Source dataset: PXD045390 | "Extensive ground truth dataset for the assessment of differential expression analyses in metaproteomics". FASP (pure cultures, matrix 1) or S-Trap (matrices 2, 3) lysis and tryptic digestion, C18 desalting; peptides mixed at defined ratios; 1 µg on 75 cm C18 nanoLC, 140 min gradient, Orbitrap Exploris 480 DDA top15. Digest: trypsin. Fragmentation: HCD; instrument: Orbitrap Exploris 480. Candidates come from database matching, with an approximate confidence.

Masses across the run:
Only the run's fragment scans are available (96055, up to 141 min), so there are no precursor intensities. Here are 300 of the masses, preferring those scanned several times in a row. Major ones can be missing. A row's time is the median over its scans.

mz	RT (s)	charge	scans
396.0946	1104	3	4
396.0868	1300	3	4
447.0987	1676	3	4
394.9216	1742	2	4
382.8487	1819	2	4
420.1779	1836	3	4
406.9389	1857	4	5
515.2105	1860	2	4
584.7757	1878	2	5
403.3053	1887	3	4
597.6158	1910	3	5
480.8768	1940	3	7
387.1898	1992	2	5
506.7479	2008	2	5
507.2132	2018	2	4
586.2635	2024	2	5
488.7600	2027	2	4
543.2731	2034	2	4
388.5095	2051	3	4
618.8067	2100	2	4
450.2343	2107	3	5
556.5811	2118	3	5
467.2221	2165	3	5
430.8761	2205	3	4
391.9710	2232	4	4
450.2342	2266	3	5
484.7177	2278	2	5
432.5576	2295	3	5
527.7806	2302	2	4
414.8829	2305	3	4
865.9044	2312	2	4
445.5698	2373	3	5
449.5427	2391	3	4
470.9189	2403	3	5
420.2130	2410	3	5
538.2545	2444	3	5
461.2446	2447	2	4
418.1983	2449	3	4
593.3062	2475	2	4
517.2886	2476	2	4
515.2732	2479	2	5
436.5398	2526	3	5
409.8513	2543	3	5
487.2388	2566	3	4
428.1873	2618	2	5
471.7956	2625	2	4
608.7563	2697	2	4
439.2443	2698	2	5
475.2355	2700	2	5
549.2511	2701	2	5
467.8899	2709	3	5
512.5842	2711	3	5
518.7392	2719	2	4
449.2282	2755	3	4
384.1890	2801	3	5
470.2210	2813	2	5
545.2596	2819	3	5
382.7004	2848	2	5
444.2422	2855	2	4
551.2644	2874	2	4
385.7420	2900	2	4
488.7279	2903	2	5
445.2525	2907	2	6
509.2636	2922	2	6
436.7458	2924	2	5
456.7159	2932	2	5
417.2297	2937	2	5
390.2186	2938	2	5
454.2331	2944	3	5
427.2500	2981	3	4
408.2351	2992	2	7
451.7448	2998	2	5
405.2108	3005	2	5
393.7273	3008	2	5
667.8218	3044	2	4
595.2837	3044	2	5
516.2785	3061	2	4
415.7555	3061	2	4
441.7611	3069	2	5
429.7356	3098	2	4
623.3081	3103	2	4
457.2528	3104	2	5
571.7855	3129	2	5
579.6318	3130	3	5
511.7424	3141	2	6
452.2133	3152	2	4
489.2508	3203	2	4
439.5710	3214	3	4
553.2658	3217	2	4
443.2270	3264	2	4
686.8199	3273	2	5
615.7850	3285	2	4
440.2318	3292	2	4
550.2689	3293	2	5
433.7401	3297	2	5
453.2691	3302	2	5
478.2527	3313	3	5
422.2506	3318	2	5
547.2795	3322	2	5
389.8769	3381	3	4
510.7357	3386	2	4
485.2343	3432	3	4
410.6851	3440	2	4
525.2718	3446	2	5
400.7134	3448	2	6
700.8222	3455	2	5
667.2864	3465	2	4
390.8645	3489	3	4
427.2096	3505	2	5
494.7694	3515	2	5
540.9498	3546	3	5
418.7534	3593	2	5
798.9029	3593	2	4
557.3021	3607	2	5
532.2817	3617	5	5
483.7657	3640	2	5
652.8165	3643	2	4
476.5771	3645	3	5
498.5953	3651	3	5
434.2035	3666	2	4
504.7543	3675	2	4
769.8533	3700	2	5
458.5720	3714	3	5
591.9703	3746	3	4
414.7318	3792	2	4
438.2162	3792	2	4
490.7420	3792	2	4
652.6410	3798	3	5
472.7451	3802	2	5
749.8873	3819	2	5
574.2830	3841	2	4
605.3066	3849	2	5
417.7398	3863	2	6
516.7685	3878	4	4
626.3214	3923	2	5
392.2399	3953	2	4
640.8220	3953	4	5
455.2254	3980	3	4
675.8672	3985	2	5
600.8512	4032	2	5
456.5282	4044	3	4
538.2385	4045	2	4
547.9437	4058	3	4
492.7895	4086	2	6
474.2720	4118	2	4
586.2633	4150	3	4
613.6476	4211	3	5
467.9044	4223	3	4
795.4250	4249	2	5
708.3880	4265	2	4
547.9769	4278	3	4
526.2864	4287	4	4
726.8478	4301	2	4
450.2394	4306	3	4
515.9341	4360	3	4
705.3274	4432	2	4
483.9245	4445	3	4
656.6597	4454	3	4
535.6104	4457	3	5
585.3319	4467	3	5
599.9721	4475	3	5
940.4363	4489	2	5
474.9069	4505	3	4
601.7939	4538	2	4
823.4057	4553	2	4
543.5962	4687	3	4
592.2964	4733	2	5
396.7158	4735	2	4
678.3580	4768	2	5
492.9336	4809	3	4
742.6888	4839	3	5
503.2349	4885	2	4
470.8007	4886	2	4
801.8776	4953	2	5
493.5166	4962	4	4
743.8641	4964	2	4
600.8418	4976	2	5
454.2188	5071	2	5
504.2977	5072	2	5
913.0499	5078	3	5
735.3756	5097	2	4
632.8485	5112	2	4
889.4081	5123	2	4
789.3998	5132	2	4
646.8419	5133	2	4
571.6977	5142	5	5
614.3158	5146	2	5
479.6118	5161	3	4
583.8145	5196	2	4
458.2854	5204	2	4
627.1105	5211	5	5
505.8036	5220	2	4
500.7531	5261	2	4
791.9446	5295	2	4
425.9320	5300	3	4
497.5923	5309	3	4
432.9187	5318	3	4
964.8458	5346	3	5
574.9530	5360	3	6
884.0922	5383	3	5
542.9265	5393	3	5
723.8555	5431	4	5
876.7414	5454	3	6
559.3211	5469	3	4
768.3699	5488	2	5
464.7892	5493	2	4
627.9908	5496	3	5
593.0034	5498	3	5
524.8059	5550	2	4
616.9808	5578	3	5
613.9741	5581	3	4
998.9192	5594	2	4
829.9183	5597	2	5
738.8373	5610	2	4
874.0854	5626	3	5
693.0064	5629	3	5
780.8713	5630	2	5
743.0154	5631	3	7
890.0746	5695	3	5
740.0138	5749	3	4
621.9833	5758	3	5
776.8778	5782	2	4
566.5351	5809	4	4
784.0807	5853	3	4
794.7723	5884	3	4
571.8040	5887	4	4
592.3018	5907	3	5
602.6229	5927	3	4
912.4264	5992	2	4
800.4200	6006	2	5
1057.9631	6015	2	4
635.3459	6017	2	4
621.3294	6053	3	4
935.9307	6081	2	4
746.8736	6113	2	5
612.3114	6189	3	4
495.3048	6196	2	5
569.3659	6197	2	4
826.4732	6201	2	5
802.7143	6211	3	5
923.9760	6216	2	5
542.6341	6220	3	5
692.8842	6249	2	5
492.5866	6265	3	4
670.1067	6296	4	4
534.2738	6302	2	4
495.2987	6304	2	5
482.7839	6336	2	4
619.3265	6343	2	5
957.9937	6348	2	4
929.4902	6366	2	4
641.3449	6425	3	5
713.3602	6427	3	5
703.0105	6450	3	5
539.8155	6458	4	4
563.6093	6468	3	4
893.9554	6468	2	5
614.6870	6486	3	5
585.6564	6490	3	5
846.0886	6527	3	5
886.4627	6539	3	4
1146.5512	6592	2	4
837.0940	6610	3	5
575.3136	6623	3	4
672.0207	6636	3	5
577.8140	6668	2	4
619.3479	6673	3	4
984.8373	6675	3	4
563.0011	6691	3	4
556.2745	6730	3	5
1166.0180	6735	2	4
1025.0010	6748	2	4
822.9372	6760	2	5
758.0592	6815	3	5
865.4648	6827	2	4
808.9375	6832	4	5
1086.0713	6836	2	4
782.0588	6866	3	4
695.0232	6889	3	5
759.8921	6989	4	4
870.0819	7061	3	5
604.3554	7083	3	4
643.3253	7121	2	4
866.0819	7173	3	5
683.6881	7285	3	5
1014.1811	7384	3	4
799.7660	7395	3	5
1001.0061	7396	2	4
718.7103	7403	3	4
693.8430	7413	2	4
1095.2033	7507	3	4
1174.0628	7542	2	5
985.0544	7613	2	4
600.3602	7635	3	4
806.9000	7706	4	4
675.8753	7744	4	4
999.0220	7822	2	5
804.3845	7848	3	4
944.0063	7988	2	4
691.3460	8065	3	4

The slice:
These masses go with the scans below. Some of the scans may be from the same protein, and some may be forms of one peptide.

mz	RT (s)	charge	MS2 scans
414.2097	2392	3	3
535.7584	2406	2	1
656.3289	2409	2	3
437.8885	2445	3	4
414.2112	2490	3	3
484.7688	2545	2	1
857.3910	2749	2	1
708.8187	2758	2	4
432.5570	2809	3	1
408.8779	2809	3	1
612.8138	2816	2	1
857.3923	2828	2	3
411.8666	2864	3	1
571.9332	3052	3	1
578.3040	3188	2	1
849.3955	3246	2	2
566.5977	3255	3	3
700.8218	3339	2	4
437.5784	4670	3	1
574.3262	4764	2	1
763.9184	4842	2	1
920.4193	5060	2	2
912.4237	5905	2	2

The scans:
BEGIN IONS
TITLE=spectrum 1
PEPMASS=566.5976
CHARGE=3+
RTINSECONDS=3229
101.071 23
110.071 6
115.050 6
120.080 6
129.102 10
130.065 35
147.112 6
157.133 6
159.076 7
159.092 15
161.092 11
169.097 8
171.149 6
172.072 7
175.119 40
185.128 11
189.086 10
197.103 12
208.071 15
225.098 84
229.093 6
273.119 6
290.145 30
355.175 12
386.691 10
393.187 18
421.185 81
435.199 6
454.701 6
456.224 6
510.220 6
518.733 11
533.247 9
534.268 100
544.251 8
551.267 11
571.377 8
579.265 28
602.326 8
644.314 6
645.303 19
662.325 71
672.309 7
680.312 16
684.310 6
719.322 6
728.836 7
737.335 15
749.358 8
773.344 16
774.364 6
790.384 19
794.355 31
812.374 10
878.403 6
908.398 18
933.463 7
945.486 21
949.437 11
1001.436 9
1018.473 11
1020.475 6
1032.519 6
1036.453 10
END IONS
Marked peaks:
immonium Q: 101.07
immonium H: 110.07
GG internal: 115.05
TG internal: 159.08
immonium W: 159.09
PA internal: 169.10
GN internal: 172.07
y1: 175.12
a2: 197.10
b2: 225.10
GGN internal: 229.09
y2-NH3: 273.12
y2: 290.15
PAW internal: 355.18
y6-H2O++: 386.69
b4: 393.19
y3: 421.19
b9++: 454.70
PAWT internal: 456.22
b10-NH3++: 510.22
b10++: 518.73
y4: 534.27
a5: 551.27
b5: 579.27
y5-H2O: 644.31
y5-NH3: 645.30
y5: 662.33
b6: 680.31
b7-H2O: 719.32
y13-NH3++: 728.84
b7: 737.34
y6: 790.38
b8: 794.36
b9: 908.40
y9-NH3: 1001.44
y9: 1018.47
b10: 1036.45
Candidate: SHPAWTGGNQQLMDR - 0.99
From: Large ribosomal subunit protein bL31 (rpmE, Q1MC25, Rhizobium johnstonii)

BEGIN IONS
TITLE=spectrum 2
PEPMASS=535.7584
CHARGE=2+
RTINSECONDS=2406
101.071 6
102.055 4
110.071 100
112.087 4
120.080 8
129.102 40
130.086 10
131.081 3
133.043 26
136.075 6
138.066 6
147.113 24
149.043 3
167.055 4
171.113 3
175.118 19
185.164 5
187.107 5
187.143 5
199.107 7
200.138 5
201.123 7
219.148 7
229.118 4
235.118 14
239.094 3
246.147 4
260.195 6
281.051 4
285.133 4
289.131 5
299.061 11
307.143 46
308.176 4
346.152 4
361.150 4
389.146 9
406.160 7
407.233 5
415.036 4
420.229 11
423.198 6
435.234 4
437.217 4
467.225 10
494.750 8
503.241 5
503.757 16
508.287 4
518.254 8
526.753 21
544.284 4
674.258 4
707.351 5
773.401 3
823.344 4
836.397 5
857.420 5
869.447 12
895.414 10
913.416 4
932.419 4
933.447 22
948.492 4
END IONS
Marked peaks:
immonium E: 102.06
immonium H: 110.07
y1-H2O: 129.10
y1-NH3: 130.09
immonium Y: 136.08
y1: 147.11
b2: 235.12
y2: 260.20
b3-H2O: 346.15
b6++: 406.16
y3: 407.23
y7++: 467.23
prec-CH4SO++: 503.76
prec-H2O++: 526.75
y4: 544.28
PEYHM(+15.99) internal: 674.26
y5: 707.35
y6: 836.40
y7-CH4SO: 869.45
y7: 933.45
Candidate: HPEYHM(+15.99)IK - 0.99
From: Large ribosomal subunit protein bL31 (rpmE, Q1MC25, Rhizobium johnstonii)

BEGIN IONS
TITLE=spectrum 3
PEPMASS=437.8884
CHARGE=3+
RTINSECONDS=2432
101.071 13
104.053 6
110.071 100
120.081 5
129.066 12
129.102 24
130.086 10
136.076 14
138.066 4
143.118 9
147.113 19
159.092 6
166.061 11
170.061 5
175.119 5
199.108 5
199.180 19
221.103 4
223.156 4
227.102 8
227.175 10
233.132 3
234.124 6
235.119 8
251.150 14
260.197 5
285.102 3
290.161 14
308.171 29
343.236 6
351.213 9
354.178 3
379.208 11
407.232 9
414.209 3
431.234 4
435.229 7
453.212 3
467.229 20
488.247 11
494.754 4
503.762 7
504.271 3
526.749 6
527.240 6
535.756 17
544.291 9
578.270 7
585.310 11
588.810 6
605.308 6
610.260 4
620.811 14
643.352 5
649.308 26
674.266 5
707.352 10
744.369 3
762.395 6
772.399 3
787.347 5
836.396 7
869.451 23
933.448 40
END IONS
Compared with scan 2, the neutral mass is about 241.14 Da heavier. Shared peaks include that scan's y1, y2, y3, y4, y5, y6, y7 and y7++.
Marked peaks:
a2: 101.07
immonium M: 104.05
immonium H: 110.07
b2: 129.07
y1-H2O: 129.10
y1-NH3: 130.09
immonium Y: 136.08
y1: 147.11
PE-CO internal: 199.11
IH-CO internal: 223.16
PE internal: 227.10
HP internal: 235.12
IH internal: 251.15
y2: 260.20
HM(+15.99) internal: 285.10
GIH internal: 308.17
y3-CH4SO: 343.24
a4: 351.21
y5++: 354.18
b4: 379.21
y3: 407.23
y10+++: 414.21
y7-CH4SO++: 435.23
b8++: 453.21
y7++: 467.23
y8-CH4SO++: 503.76
y8-H2O++: 526.75
y8-NH3++: 527.24
y8++: 535.76
y4: 544.29
y10-CH4SO++: 588.81
b6: 605.31
y10++: 620.81
y5-CH4SO: 643.35
y5: 707.35
y6-CH4SO: 772.40
PEYHM(+15.99)I internal: 787.35
y6: 836.40
y7-CH4SO: 869.45
y7: 933.45
Candidate: AGIHPEYHM(+15.99)IK - 0.99
From: Large ribosomal subunit protein bL31 (rpmE, Q1MC25, Rhizobium johnstonii)

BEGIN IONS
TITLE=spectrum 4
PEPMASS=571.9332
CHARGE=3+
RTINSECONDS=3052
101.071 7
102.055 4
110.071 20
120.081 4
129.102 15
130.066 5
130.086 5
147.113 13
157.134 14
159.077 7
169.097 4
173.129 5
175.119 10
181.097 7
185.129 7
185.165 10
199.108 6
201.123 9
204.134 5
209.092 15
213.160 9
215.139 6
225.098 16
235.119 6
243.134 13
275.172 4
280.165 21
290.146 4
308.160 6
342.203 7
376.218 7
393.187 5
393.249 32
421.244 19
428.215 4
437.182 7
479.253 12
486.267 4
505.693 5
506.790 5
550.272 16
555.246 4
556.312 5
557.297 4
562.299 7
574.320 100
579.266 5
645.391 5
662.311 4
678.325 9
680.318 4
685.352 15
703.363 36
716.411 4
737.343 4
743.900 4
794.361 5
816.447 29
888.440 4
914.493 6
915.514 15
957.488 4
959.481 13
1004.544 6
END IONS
Compared with scan 1, this peptide measures about 16.01 Da heavier. The peaks in common include that scan's b2, b4, b5, b6, b7, b8, y1 and y2. Shifted by that mass: that scan's y3 to 437.18, y4 to 550.27, y5 to 678.33.
Marked peaks:
immonium Q: 101.07
immonium H: 110.07
y1: 175.12
b2: 225.10
y2: 290.15
b4: 393.19
y3: 437.18
y4-CH4SO: 486.27
y4: 550.27
b5: 579.27
b6-H2O: 662.31
y5: 678.33
b6: 680.32
b7: 737.34
b8: 794.36
Candidate: SHPAWTGGNQQLM(+15.99)DR - 0.99
From: Large ribosomal subunit protein bL31 (rpmE, Q1MC25, Rhizobium johnstonii)

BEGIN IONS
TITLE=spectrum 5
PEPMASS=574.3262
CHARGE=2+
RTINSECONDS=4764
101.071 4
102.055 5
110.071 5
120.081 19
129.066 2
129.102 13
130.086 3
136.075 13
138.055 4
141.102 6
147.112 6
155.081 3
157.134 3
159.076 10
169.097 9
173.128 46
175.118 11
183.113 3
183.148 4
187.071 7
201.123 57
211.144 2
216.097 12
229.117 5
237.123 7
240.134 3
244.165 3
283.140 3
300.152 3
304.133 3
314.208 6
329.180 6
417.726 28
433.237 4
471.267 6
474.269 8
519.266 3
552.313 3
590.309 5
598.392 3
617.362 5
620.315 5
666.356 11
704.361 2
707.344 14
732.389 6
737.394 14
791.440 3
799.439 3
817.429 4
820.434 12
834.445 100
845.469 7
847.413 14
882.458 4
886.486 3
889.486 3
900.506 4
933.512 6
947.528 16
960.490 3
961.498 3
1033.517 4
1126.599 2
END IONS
Marked peaks:
immonium Y: 136.08
PA-CO internal: 141.10
PA internal: 169.10
a2: 173.13
y1: 175.12
b2-H2O: 183.11
LP-CO internal: 183.15
b2: 201.12
LP internal: 211.14
NT internal: 216.10
PAN internal: 283.14
b3: 314.21
y7++: 417.73
y8++: 474.27
y4: 552.31
y5: 666.36
y6: 737.39
y7: 834.45
y8: 947.53
Candidate: SILPANTYIR - 0.99
From: Arsenate reductase (RL0615, Q1MLP4, Rhizobium johnstonii)
Looks chimeric with: DALDDAINATK (2+, m/z 573.78): y1 147.11, b2 187.07, b3 300.15, y4 433.24, y6 617.36, y7 732.39, y8 847.41

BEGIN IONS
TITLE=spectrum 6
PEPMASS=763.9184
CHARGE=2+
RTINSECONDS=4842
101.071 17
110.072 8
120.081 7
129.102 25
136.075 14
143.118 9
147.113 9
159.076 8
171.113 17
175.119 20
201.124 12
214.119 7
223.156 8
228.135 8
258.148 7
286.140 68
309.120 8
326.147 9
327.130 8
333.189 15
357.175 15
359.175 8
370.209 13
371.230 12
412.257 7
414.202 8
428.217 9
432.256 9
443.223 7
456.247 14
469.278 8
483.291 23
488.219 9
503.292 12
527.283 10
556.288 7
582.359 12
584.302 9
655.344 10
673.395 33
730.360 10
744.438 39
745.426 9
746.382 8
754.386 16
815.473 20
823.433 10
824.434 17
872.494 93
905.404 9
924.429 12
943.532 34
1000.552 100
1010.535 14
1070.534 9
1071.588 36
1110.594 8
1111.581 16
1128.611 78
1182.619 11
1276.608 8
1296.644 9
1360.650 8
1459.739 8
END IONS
Marked peaks:
a2: 143.12
AS internal: 159.08
b2: 171.11
y1: 175.12
a3: 258.15
b3: 286.14
y3: 333.19
ADLG internal: 357.18
y4: 432.26
b5: 456.25
y5: 503.29
b6: 527.28
b7: 584.30
b8: 655.34
y7: 673.40
y8: 744.44
y9: 815.47
y10: 872.49
y11: 943.53
y12: 1000.55
y13: 1071.59
y14-H2O: 1110.59
y14-NH3: 1111.58
y14: 1128.61
Candidate: VADLGAGAGAAGLAVASR - 0.99
From: Methyltransferase small domain-containing protein (RL0939, Q1MKR8, Rhizobium johnstonii)

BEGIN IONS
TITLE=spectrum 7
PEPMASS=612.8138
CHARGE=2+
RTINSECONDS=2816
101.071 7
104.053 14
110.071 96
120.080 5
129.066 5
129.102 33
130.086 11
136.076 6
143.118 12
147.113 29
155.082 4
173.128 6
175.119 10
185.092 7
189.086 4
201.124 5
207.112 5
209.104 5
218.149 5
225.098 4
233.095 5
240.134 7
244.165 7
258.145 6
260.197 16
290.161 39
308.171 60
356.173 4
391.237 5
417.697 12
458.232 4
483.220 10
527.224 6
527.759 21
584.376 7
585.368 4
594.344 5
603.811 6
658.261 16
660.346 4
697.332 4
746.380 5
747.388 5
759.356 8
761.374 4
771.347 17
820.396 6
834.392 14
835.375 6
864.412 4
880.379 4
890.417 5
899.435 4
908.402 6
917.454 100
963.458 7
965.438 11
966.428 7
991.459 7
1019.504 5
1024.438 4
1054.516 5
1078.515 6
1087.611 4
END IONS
Against scan 2, the neutral mass is about 154.11 Da heavier. The peaks in common include scan 2's y1 and y2. Moved by the same mass, divided by the ion's charge: scan 2's b6++ to 483.22 (b8++ here).
Marked peaks:
immonium M: 104.05
immonium H: 110.07
y1-H2O: 129.10
y1-NH3: 130.09
immonium Y: 136.08
a2: 143.12
y1: 147.11
y2: 260.20
b3-H2O: 290.16
b3: 308.17
y3: 391.24
b7++: 417.70
b8++: 483.22
HPEY internal: 527.22
y8++: 527.76
prec-H2O++: 603.81
PEYHM internal: 658.26
b6: 697.33
PEYHMI internal: 771.35
y6: 820.40
b7: 834.39
y7-H2O: 899.44
y7: 917.45
b8: 965.44
y8: 1054.52
b9: 1078.52
Candidate: GIHPEYHMIK - 0.99
From: Large ribosomal subunit protein bL31 (rpmE, Q1MC25, Rhizobium johnstonii)

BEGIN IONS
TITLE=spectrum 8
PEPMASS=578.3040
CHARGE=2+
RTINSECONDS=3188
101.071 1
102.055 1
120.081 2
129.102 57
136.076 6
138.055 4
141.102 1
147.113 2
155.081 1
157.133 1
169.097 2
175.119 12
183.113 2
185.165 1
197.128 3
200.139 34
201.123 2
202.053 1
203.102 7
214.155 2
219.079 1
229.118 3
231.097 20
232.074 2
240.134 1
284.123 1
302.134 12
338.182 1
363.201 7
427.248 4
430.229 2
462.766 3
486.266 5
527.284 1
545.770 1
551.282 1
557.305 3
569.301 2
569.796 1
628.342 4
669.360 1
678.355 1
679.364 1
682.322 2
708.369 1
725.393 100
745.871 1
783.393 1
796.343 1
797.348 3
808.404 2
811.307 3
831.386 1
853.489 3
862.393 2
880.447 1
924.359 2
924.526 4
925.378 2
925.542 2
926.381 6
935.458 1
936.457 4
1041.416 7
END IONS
Marked peaks:
immonium F: 120.08
y1: 175.12
b2-NH3: 183.11
b2: 200.14
prec-H2O++: 569.30
prec-NH3++: 569.80
y6: 678.36
Candidate: AKFMDAVAFR - 0.20; or TVGYKMQTAR isolated at M+1 - 0.10
From: AAA+ ATPase domain-containing protein (CHLRE_06g292850v5, A8JFM6, Chlamydomonas reinhardtii), if the peptide is right

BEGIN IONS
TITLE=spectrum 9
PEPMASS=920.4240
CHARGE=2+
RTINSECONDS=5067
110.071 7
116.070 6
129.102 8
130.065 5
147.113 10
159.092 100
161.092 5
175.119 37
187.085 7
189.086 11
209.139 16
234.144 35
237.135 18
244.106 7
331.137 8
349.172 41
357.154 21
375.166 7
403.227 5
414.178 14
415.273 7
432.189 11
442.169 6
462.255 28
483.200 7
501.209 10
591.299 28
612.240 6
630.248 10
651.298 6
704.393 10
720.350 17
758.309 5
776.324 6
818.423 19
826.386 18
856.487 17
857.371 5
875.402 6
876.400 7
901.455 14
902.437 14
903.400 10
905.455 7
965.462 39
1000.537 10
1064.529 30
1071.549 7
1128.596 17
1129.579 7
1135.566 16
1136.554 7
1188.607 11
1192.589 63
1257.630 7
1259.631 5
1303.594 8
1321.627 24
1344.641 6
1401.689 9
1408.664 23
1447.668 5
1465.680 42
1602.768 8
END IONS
Marked peaks:
y1-H2O: 129.10
y1: 147.11
immonium W: 159.09
a2: 161.09
b2: 189.09
y2: 234.14
WG internal: 244.11
y3: 349.17
b3-H2O: 357.15
b3: 375.17
b4-H2O: 414.18
b4: 432.19
y4: 462.26
b5-H2O: 501.21
y5: 591.30
b6-H2O: 630.25
b8-H2O: 758.31
b8: 776.32
y7: 818.42
y15++: 826.39
b9-H2O: 857.37
y8: 965.46
y9-CH4SO: 1000.54
y9: 1064.53
y11-CH4SO: 1128.60
y10: 1135.57
y11: 1192.59
y12-CH4SO: 1257.63
y12: 1321.63
y14-CH4SO: 1401.69
y13: 1408.66
y14-H2O: 1447.67
y14: 1465.68
Candidate: STWGSEGAVM(+15.99)NLEIDSK - 0.99
From: Large ribosomal subunit protein bL31 (rpmE, Q1MC25, Rhizobium johnstonii)

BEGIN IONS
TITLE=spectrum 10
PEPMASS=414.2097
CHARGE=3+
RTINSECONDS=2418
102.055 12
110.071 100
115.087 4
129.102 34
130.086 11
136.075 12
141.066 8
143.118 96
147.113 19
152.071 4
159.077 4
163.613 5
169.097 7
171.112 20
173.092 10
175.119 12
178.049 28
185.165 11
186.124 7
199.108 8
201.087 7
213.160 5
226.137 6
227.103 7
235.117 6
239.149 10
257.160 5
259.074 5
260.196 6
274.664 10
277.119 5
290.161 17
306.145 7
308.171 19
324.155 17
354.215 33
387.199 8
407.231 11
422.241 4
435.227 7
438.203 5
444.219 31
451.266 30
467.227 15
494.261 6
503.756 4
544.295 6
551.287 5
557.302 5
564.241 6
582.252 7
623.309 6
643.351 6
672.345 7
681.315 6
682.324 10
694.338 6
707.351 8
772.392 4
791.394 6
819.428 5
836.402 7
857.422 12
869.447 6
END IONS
Relative to scan 7, the neutral mass is about 15.99 Da heavier. Recurring here: that scan's b3, y1 and y2. Shifted by that mass: scan 7's y3 to 407.23, y6 to 836.40.
Marked peaks:
immonium E: 102.06
immonium H: 110.07
y1-H2O: 129.10
y1-NH3: 130.09
immonium Y: 136.08
a2: 143.12
y1: 147.11
b2: 171.11
PE-CO internal: 199.11
PE internal: 227.10
HP internal: 235.12
y2: 260.20
b3-H2O: 290.16
b3: 308.17
y3: 407.23
y7-CH4SO++: 435.23
y7++: 467.23
y4: 544.30
y5-CH4SO: 643.35
y5: 707.35
y6-CH4SO: 772.39
y6: 836.40
y7-CH4SO: 869.45
Candidate: GIHPEYHM(+15.99)IK - 0.99
From: Large ribosomal subunit protein bL31 (rpmE, Q1MC25, Rhizobium johnstonii)

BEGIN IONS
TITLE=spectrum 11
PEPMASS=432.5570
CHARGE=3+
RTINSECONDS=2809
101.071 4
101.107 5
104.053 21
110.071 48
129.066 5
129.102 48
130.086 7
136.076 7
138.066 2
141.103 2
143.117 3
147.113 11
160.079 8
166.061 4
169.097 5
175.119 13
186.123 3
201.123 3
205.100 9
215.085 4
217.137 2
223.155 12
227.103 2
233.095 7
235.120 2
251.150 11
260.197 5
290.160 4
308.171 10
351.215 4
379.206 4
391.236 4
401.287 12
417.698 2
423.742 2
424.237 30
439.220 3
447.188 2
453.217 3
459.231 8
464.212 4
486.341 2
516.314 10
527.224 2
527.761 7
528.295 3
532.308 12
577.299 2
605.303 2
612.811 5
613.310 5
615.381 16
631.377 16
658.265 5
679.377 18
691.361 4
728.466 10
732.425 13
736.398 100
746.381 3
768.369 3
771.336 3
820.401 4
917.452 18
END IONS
Relative to scan 3, this peptide measures about 15.99 Da lighter. The peaks in common include scan 3's b2, b4, b6, b8++, y1 and y2. Shifted by that mass: that scan's y3 to 391.24, y4 to 528.30, y5 to 691.36, y6 to 820.40, y7 to 917.45.
Marked peaks:
a2: 101.07
immonium K: 101.11
immonium M: 104.05
immonium H: 110.07
b2: 129.07
y1-H2O: 129.10
y1-NH3: 130.09
immonium Y: 136.08
y1: 147.11
y2: 260.20
GIH internal: 308.17
a4: 351.22
b4: 379.21
y3: 391.24
b8++: 453.22
y7++: 459.23
HPEY internal: 527.22
y8++: 527.76
y4: 528.30
b6: 605.30
y10++: 612.81
y10++ iso1: 613.31
PEYHM internal: 658.27
y5: 691.36
b7: 768.37
y6: 820.40
y7: 917.45
Candidate: AGIHPEYHMIK - 0.99
From: Large ribosomal subunit protein bL31 (rpmE, Q1MC25, Rhizobium johnstonii)
Looks chimeric with: KGYDILR (2+, m/z 432.75): y1 175.12, b2 186.12, y3 401.29, b4 464.21, y4 516.31, b5 577.30, y5 679.38, y6 736.40

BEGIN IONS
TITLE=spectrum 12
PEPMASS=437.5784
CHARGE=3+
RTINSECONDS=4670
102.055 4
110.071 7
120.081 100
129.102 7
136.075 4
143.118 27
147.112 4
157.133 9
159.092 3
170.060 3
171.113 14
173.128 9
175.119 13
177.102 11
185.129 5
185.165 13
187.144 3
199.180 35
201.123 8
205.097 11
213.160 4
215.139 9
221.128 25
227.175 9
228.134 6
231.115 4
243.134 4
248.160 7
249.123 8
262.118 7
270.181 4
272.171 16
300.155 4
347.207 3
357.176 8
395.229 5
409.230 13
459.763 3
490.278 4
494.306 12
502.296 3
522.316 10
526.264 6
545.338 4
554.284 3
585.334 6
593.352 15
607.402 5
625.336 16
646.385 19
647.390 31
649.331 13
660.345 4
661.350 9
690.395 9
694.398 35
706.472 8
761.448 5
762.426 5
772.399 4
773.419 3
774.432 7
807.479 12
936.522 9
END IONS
Marked peaks:
immonium E: 102.06
immonium H: 110.07
immonium F: 120.08
y1: 175.12
a2: 177.10
b2: 205.10
GGI internal: 228.13
b3: 262.12
y2: 272.17
GIE internal: 300.16
GGIE internal: 357.18
y3: 409.23
y8-H2O++: 459.76
y4: 522.32
y5: 593.35
y6: 694.40
y7: 807.48
y8: 936.52
Candidate: FGGIEITAIHPR - 0.99
From: Methyltransferase small domain-containing protein (RL0939, Q1MKR8, Rhizobium johnstonii)

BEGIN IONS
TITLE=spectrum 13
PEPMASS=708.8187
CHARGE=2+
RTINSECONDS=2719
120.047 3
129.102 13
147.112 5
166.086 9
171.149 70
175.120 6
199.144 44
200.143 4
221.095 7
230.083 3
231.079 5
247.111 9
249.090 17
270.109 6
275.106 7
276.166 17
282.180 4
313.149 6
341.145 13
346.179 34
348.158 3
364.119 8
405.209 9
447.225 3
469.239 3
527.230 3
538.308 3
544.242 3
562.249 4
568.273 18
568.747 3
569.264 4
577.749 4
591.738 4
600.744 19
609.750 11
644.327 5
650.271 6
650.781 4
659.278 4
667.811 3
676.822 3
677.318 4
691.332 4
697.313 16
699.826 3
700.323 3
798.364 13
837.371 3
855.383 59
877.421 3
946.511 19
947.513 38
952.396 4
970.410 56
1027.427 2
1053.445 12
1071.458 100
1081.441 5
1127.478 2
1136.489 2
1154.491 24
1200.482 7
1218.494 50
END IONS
Marked peaks:
a2: 171.15
y1: 175.12
b2: 199.14
M(+15.99)T-CO internal: 221.10
M(+15.99)T-H2O internal: 231.08
VM(+15.99) internal: 247.11
M(+15.99)T internal: 249.09
y2: 276.17
b3-CH4SO: 282.18
b3: 346.18
VM(+15.99)T internal: 348.16
M(+15.99)TD internal: 364.12
y3: 405.21
b4: 447.23
y9-H2O++: 527.23
b5-H2O: 544.24
b5: 562.25
y4: 568.27
y10-CH4SO++: 577.75
y10-H2O++: 600.74
y10++: 609.75
y11++: 659.28
prec-CH4SO++: 676.82
prec-CH4SO++ iso1: 677.32
y5: 697.31
y6: 798.36
y7-H2O: 837.37
y7: 855.38
y8-H2O: 952.40
y8: 970.41
y9-H2O: 1053.45
y9: 1071.46
y10-CH4SO: 1154.49
y10-H2O: 1200.48
y10: 1218.49
Candidate: VVM(+15.99)TDGTEYETR - 0.99
From: Large ribosomal subunit protein bL31 (rpmE, Q1MC25, Rhizobium johnstonii)
Looks chimeric with: GPDAKPQAGYAIAR (2+, m/z 707.87): b3 270.11, b4 341.15, b5 469.24, y9 946.51

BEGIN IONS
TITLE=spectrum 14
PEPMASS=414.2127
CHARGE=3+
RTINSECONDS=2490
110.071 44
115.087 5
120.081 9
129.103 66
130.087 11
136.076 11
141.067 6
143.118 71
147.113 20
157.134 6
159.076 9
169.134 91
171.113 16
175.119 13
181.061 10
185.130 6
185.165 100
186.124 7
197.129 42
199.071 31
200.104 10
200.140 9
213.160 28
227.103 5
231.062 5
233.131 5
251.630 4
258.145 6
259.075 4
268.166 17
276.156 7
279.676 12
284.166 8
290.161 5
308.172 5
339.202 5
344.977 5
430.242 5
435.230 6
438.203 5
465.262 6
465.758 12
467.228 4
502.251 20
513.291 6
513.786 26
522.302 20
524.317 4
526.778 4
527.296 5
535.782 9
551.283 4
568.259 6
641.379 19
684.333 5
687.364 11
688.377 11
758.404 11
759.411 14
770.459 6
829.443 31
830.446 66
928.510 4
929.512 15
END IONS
Marked peaks: none made
Candidate: unassigned

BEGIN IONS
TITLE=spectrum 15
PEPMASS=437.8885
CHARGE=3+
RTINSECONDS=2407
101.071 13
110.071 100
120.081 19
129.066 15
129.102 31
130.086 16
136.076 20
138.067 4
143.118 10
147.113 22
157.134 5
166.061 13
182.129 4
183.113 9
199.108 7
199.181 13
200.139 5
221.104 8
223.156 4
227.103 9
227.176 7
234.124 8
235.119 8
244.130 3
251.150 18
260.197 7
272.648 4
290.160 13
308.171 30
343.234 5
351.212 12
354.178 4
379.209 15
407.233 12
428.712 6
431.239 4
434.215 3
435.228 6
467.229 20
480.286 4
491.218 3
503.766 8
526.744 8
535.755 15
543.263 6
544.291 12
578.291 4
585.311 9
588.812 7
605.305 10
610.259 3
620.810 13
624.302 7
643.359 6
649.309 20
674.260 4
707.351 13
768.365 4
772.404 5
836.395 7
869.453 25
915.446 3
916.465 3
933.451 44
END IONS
The same precursor as scan 3 and at about the same time. Shared peaks include that scan's y4, y5, y5++, y6, y7, y7++, y8++ and y10++.
Marked peaks:
a2: 101.07
immonium H: 110.07
b2: 129.07
y1-H2O: 129.10
y1-NH3: 130.09
immonium Y: 136.08
y1: 147.11
PE-CO internal: 199.11
IH-CO internal: 223.16
PE internal: 227.10
HP internal: 235.12
IH internal: 251.15
y2: 260.20
y4++: 272.65
GIH internal: 308.17
y3-CH4SO: 343.23
a4: 351.21
y5++: 354.18
b4: 379.21
y3: 407.23
y7-CH4SO++: 435.23
y7++: 467.23
b9++: 526.74
y8++: 535.76
y4: 544.29
y10-CH4SO++: 588.81
b6: 605.31
y10++: 620.81
y5-CH4SO: 643.36
PEYHM(+15.99) internal: 674.26
y5: 707.35
b7: 768.37
y6-CH4SO: 772.40
y6: 836.40
y7-CH4SO: 869.45
y7-H2O: 915.45
y7: 933.45
Candidate: AGIHPEYHM(+15.99)IK - 0.99
From: Large ribosomal subunit protein bL31 (rpmE, Q1MC25, Rhizobium johnstonii)

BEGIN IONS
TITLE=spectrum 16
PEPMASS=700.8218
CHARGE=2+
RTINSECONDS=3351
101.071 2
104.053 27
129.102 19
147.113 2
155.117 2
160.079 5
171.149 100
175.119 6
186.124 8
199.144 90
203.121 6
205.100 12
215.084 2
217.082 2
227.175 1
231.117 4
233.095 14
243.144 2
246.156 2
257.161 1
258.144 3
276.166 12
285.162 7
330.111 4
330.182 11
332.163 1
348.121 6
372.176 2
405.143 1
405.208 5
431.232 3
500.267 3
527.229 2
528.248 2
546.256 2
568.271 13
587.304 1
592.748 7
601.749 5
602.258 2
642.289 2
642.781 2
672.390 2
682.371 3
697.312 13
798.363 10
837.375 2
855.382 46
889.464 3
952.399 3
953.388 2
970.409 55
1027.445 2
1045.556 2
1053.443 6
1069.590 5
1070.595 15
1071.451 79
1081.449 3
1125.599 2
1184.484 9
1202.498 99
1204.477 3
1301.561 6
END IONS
Relative to scan 13, the neutral mass is about 15.99 Da lighter. Shared peaks include that scan's y2, y3, y4, y5, y6, y7, y8 and y9. Shifted by that mass, divided by the ion's charge: scan 13's b3 to 330.18, b4 to 431.23, b5 to 546.26, y10 to 1202.50, y10++ to 601.75.
Marked peaks:
immonium M: 104.05
a2: 171.15
y1: 175.12
b2: 199.14
VM-CO internal: 203.12
MT-CO internal: 205.10
MT-H2O internal: 215.08
TD internal: 217.08
VM internal: 231.12
MT internal: 233.10
y2: 276.17
MTD-H2O internal: 330.11
b3: 330.18
VMT internal: 332.16
MTD internal: 348.12
MTDG internal: 405.14
y3: 405.21
b4: 431.23
y9-H2O++: 527.23
b5-H2O: 528.25
b5: 546.26
y4: 568.27
y10-H2O++: 592.75
y10++: 601.75
y5: 697.31
y6: 798.36
y7-H2O: 837.38
y7: 855.38
y8-H2O: 952.40
y8-NH3: 953.39
y8: 970.41
y9-H2O: 1053.44
y9: 1071.45
y10-H2O: 1184.48
y10: 1202.50
y11: 1301.56
Candidate: VVMTDGTEYETR - 0.99
From: Large ribosomal subunit protein bL31 (rpmE, Q1MC25, Rhizobium johnstonii)

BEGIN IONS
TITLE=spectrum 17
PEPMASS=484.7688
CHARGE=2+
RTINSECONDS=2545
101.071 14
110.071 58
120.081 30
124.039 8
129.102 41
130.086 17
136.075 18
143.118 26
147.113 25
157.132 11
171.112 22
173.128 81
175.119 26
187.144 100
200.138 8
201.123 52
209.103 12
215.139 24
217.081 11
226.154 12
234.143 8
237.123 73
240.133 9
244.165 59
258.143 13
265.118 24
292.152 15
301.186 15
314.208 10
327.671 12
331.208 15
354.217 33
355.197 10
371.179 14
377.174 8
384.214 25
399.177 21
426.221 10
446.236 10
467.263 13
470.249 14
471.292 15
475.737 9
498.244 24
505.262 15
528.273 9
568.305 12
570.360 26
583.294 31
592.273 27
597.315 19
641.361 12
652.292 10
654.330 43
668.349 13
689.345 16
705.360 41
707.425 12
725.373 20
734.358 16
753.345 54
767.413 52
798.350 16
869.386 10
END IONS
Marked peaks:
immonium Q: 101.07
immonium H: 110.07
immonium F: 120.08
y1-H2O: 129.10
y1-NH3: 130.09
y1: 147.11
y2-H2O: 226.15
y2: 244.17
y6++: 354.22
y3-NH3: 355.20
b4: 399.18
a5: 470.25
y4: 471.29
b5: 498.24
y5: 570.36
b6: 597.32
y6: 707.43
b7: 725.37
Candidate: GGFHVVQPK - 0.99
From: Methyltransferase small domain-containing protein (RL0939, Q1MKR8, Rhizobium johnstonii)

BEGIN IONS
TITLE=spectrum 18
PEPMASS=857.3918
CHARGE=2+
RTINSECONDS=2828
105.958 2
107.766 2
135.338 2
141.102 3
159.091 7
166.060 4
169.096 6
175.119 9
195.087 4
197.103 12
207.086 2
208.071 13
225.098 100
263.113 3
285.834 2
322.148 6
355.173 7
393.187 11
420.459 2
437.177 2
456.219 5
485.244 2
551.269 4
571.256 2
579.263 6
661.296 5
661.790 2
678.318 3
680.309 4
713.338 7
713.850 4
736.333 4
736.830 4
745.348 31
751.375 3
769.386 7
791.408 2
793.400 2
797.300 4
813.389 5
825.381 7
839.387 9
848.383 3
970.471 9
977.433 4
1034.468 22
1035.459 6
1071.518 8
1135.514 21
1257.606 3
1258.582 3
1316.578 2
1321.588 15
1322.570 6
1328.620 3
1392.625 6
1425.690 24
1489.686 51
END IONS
Same neutral mass as scan 4, at another charge, but 4 min earlier. Recurring here: scan 4's b2, b4, b5, b6, y1, y3 and y5.
Marked peaks:
PA-CO internal: 141.10
immonium W: 159.09
PA internal: 169.10
y1: 175.12
a2: 197.10
b2-H2O: 207.09
b2: 225.10
b3: 322.15
PAW internal: 355.17
b4: 393.19
y3: 437.18
PAWT internal: 456.22
a5: 551.27
b5: 579.26
y11++: 661.30
y5: 678.32
b6: 680.31
y13-CH4SO++: 713.34
y13-H2O++: 736.33
y13-NH3++: 736.83
y13++: 745.35
prec-H2O++: 848.38
y8: 977.43
y9: 1034.47
y10-CH4SO: 1071.52
y10: 1135.51
y11: 1321.59
y12-CH4SO: 1328.62
y12: 1392.63
y13: 1489.69
Candidate: SHPAWTGGNQQLM(+15.99)DR - 0.99
From: Large ribosomal subunit protein bL31 (rpmE, Q1MC25, Rhizobium johnstonii)

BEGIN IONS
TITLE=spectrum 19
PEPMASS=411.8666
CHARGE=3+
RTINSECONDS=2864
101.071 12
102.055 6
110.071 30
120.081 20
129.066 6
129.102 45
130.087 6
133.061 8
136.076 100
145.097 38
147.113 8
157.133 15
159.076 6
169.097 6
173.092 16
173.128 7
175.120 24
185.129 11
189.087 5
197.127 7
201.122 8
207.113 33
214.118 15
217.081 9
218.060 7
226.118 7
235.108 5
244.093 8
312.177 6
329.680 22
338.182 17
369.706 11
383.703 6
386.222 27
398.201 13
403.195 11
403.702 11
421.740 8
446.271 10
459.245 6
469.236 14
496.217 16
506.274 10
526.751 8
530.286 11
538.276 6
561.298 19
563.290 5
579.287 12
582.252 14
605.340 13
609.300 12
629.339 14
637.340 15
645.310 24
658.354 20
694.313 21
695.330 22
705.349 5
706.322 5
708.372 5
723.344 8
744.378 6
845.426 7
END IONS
Marked peaks:
immonium H: 110.07
immonium F: 120.08
a2: 145.10
b2: 173.09
y1: 175.12
y2: 312.18
y3: 459.25
y4: 530.29
y5: 645.31
y6: 744.38
y7: 845.43
Candidate: TATDTVDAFHR - 0.99
From: Methyltransferase small domain-containing protein (RL0939, Q1MKR8, Rhizobium johnstonii)

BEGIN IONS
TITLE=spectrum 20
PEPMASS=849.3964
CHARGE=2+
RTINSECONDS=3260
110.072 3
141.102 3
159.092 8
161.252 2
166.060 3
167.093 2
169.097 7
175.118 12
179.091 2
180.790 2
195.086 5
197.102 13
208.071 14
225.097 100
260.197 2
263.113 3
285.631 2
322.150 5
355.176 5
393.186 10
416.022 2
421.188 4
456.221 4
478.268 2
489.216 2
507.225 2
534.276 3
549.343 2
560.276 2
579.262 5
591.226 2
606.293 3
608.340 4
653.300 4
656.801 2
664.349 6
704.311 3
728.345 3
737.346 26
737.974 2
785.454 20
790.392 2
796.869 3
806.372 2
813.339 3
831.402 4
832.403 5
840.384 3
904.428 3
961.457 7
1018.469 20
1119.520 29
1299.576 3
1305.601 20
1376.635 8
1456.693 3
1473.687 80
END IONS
The same neutral mass as scan 1, at another charge. Shared peaks include that scan's b4, b5, b7, y1, y3, y4, y6 and y9.
Marked peaks:
immonium H: 110.07
PA-CO internal: 141.10
immonium W: 159.09
PA internal: 169.10
y1: 175.12
a2: 197.10
b2: 225.10
b3: 322.15
PAW internal: 355.18
b4: 393.19
y3: 421.19
PAWT internal: 456.22
y4: 534.28
b5: 579.26
y11++: 653.30
y13-H2O++: 728.35
b7: 737.35
y6: 790.39
y14-H2O++: 796.87
prec-H2O++: 840.38
y7: 904.43
y8: 961.46
y9: 1018.47
y10: 1119.52
y11: 1305.60
y12: 1376.64
y13: 1473.69
Candidate: SHPAWTGGNQQLMDR - 0.99
From: Large ribosomal subunit protein bL31 (rpmE, Q1MC25, Rhizobium johnstonii)

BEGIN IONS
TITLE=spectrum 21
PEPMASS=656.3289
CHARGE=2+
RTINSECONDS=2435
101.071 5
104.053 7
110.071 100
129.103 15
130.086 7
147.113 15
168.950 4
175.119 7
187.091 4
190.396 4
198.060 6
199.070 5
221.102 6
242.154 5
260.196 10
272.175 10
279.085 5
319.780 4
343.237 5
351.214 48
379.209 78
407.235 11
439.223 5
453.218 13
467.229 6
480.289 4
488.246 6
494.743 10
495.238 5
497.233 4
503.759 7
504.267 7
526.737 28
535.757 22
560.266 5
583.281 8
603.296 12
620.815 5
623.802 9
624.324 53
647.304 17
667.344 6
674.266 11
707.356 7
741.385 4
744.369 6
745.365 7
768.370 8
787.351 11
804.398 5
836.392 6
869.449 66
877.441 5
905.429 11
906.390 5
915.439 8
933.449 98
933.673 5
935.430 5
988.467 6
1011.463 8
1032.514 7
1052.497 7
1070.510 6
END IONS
Same neutral mass as scan 3, at another charge and at about the same time. Recurring here: that scan's y2, y3, y5, y6, y7, y7++, y8++ and y10++.
Marked peaks:
a2: 101.07
immonium M: 104.05
immonium H: 110.07
y1-H2O: 129.10
y1-NH3: 130.09
y1: 147.11
b3: 242.15
y2: 260.20
y3-CH4SO: 343.24
a4: 351.21
b4: 379.21
y3: 407.24
b8++: 453.22
y7++: 467.23
y8-CH4SO++: 503.76
b9++: 526.74
y8++: 535.76
b10++: 583.28
y10++: 620.82
PEYHM(+15.99) internal: 674.27
y5: 707.36
b7: 768.37
PEYHM(+15.99)I internal: 787.35
y6: 836.39
y7-CH4SO: 869.45
b8: 905.43
y7-H2O: 915.44
y7: 933.45
b9-CH4SO: 988.47
y8-H2O: 1052.50
y8: 1070.51
Candidate: AGIHPEYHM(+15.99)IK - 0.99
From: Large ribosomal subunit protein bL31 (rpmE, Q1MC25, Rhizobium johnstonii)

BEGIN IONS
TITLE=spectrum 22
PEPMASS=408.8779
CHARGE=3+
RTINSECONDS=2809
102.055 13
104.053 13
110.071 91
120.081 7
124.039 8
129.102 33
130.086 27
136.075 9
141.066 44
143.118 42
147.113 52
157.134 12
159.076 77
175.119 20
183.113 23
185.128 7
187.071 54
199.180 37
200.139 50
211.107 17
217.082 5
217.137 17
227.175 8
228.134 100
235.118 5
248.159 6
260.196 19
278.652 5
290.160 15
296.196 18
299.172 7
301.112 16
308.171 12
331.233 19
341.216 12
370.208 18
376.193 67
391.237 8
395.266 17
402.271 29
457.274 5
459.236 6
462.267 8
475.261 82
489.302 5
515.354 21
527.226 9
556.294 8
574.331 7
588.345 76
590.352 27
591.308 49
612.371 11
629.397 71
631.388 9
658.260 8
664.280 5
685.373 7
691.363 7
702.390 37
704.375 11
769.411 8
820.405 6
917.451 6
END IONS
Same neutral mass as scan 7, at another charge and at about the same time. Recurring here: that scan's b3, y1, y2, y3, y6 and y7.
Marked peaks:
immonium E: 102.06
immonium M: 104.05
immonium H: 110.07
y1-H2O: 129.10
y1-NH3: 130.09
immonium Y: 136.08
a2: 143.12
y1: 147.11
y2: 260.20
b3-H2O: 290.16
b3: 308.17
y3: 391.24
y7++: 459.24
HPEY internal: 527.23
PEYHM internal: 658.26
y5: 691.36
y6: 820.41
y7: 917.45
Candidate: GIHPEYHMIK - 0.85; or LNYMNIVSNR isolated at M+1 - 0.10
From: Large ribosomal subunit protein bL31 (rpmE, Q1MC25, Rhizobium johnstonii)

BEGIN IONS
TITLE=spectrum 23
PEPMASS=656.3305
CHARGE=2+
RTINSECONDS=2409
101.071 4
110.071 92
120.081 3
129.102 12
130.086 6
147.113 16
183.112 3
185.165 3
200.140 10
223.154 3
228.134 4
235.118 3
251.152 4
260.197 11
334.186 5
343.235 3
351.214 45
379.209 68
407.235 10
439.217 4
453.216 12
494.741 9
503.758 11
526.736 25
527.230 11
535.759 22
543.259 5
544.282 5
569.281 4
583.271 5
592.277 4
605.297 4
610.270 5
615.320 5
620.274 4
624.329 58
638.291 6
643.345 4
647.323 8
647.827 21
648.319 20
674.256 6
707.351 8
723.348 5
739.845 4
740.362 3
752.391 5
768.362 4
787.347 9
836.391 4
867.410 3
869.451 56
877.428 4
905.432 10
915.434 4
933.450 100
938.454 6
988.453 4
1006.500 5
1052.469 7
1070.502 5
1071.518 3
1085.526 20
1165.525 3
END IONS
Same neutral mass as scan 15, in a different charge state and at about the same time. Shared peaks include that scan's y1, y2, y3, y4, y5, y6, y7 and y8++.
Marked peaks:
a2: 101.07
immonium H: 110.07
y1-H2O: 129.10
y1-NH3: 130.09
y1: 147.11
IH-CO internal: 223.15
HP internal: 235.12
IH internal: 251.15
y2: 260.20
y3-CH4SO: 343.24
a4: 351.21
b4: 379.21
y3: 407.24
b8++: 453.22
y8-CH4SO++: 503.76
b9++: 526.74
y8++: 535.76
y4: 544.28
b10++: 583.27
b6: 605.30
prec-CH4SO++: 624.33
prec-H2O++: 647.32
prec-NH3++: 647.83
PEYHM(+15.99) internal: 674.26
y5: 707.35
b7: 768.36
PEYHM(+15.99)I internal: 787.35
y6: 836.39
y7-CH4SO: 869.45
a8: 877.43
b8: 905.43
y7-H2O: 915.43
y7: 933.45
b9: 1052.47
y8: 1070.50
b10: 1165.53
Candidate: AGIHPEYHM(+15.99)IK - 0.99
From: Large ribosomal subunit protein bL31 (rpmE, Q1MC25, Rhizobium johnstonii)

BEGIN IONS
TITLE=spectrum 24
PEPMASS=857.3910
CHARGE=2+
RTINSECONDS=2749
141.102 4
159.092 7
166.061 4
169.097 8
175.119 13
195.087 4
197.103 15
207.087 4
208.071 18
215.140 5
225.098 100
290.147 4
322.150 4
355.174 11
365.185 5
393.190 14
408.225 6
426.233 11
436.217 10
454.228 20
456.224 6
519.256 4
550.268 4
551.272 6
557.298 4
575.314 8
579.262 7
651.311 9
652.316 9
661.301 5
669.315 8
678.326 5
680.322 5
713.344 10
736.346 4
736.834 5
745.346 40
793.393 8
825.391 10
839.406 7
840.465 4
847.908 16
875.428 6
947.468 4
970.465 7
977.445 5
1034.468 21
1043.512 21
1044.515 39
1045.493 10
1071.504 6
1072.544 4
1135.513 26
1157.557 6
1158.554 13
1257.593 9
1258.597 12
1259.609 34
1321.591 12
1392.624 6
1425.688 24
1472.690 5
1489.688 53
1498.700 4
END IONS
Same precursor as scan 18. Recurring here: scan 18's y8, y9, y10, y11, y11++, y12, y13 and y13++.
Marked peaks:
PA-CO internal: 141.10
immonium W: 159.09
PA internal: 169.10
y1: 175.12
a2: 197.10
b2-H2O: 207.09
b2: 225.10
y2: 290.15
b3: 322.15
PAW internal: 355.17
b4: 393.19
PAWT internal: 456.22
y4: 550.27
a5: 551.27
b5: 579.26
a6: 652.32
y11++: 661.30
y5: 678.33
b6: 680.32
y13-CH4SO++: 713.34
y13-H2O++: 736.35
y13-NH3++: 736.83
y13++: 745.35
prec-CH4SO++: 825.39
y9-CH4SO: 970.47
y8: 977.45
y9: 1034.47
y10: 1135.51
y11-CH4SO: 1257.59
y11-CH4SO iso1: 1258.60
b12-H2O: 1259.61
y11: 1321.59
y12: 1392.62
y13-CH4SO: 1425.69
y13: 1489.69
Candidate: SHPAWTGGNQQLM(+15.99)DR - 0.99
From: Large ribosomal subunit protein bL31 (rpmE, Q1MC25, Rhizobium johnstonii)

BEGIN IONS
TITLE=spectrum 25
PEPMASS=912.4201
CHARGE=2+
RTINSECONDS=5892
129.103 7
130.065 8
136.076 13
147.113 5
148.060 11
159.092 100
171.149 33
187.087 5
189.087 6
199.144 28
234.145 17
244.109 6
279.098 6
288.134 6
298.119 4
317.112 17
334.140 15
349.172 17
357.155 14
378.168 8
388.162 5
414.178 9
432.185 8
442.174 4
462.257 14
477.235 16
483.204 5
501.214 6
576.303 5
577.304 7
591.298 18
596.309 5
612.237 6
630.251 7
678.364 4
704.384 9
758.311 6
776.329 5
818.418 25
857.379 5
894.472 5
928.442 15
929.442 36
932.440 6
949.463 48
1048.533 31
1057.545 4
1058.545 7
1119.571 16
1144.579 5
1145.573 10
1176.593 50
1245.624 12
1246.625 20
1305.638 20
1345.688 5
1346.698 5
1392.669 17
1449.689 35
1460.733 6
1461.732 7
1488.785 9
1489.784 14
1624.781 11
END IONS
Compared with scan 9, the neutral mass is about 16.01 Da lighter. Recurring here: that scan's b2, b4, y1, y2, y3, y4, y5 and y7. Shifted by that mass: scan 9's y8 to 949.46, y9 to 1048.53, y10 to 1119.57, y11 to 1176.59, y12 to 1305.64.
Marked peaks:
y1-H2O: 129.10
y1: 147.11
immonium W: 159.09
b2: 189.09
y2: 234.15
WG internal: 244.11
TW internal: 288.13
y3: 349.17
b3-H2O: 357.16
b4-H2O: 414.18
b4: 432.19
y4: 462.26
b5-H2O: 501.21
y5: 591.30
b6-H2O: 630.25
y6: 704.38
b8-H2O: 758.31
y7: 818.42
b9-H2O: 857.38
y8-NH3: 932.44
y8: 949.46
y9: 1048.53
y10: 1119.57
y11: 1176.59
y12: 1305.64
y13: 1392.67
y14: 1449.69
Candidate: STWGSEGAVMNLEIDSK - 0.90
From: Large ribosomal subunit protein bL31 (rpmE, Q1MC25, Rhizobium johnstonii)

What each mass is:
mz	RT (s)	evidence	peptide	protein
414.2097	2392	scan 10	GIHPEYHM(+15.99)IK	rpmE
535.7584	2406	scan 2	HPEYHM(+15.99)IK	rpmE
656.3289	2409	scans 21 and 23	AGIHPEYHM(+15.99)IK	rpmE
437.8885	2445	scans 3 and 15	AGIHPEYHM(+15.99)IK	rpmE
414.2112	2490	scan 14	unknown	-
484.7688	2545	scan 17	GGFHVVQPK	Methyltransferase small domain-containing protein (Q1MKR8)
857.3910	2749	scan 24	SHPAWTGGNQQLM(+15.99)DR	rpmE
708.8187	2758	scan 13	VVM(+15.99)TDGTEYETR	rpmE
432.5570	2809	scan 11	AGIHPEYHMIK	rpmE
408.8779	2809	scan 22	GIHPEYHMIK	rpmE
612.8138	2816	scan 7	GIHPEYHMIK	rpmE
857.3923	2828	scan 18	SHPAWTGGNQQLM(+15.99)DR	rpmE
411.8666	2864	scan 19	TATDTVDAFHR	Methyltransferase small domain-containing protein (Q1MKR8)
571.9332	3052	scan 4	SHPAWTGGNQQLM(+15.99)DR	rpmE
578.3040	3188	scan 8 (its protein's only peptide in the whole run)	AKFMDAVAFR (only a guess)	AAA+ ATPase domain-containing protein (A8JFM6), if the peptide is right (rests on one peptide)
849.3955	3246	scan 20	SHPAWTGGNQQLMDR	rpmE
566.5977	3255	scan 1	SHPAWTGGNQQLMDR	rpmE
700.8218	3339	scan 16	VVMTDGTEYETR	rpmE
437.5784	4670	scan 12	FGGIEITAIHPR	Methyltransferase small domain-containing protein (Q1MKR8)
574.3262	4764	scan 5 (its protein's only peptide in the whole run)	SILPANTYIR	Arsenate reductase (Q1MLP4) (rests on one peptide)
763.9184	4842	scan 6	VADLGAGAGAAGLAVASR	Methyltransferase small domain-containing protein (Q1MKR8)
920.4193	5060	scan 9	STWGSEGAVM(+15.99)NLEIDSK	rpmE
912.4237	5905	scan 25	STWGSEGAVMNLEIDSK	rpmE

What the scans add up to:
- Scans 1, 2, 3, 4, 7, 9, 10, 11, 13, 15, 16, 18, 20, 21, 22, 23, 24 and 25: 6 peptides of Large ribosomal subunit protein bL31 (rpmE, Q1MC25, Rhizobium johnstonii). These scans cover residues 3-57 of its 73 residues.
- Scans 6, 12, 17 and 19: 4 peptides of Methyltransferase small domain-containing protein (RL0939, Q1MKR8, Rhizobium johnstonii). These scans cover residues 2-21, 46-63 and 192-203 of its 256 residues.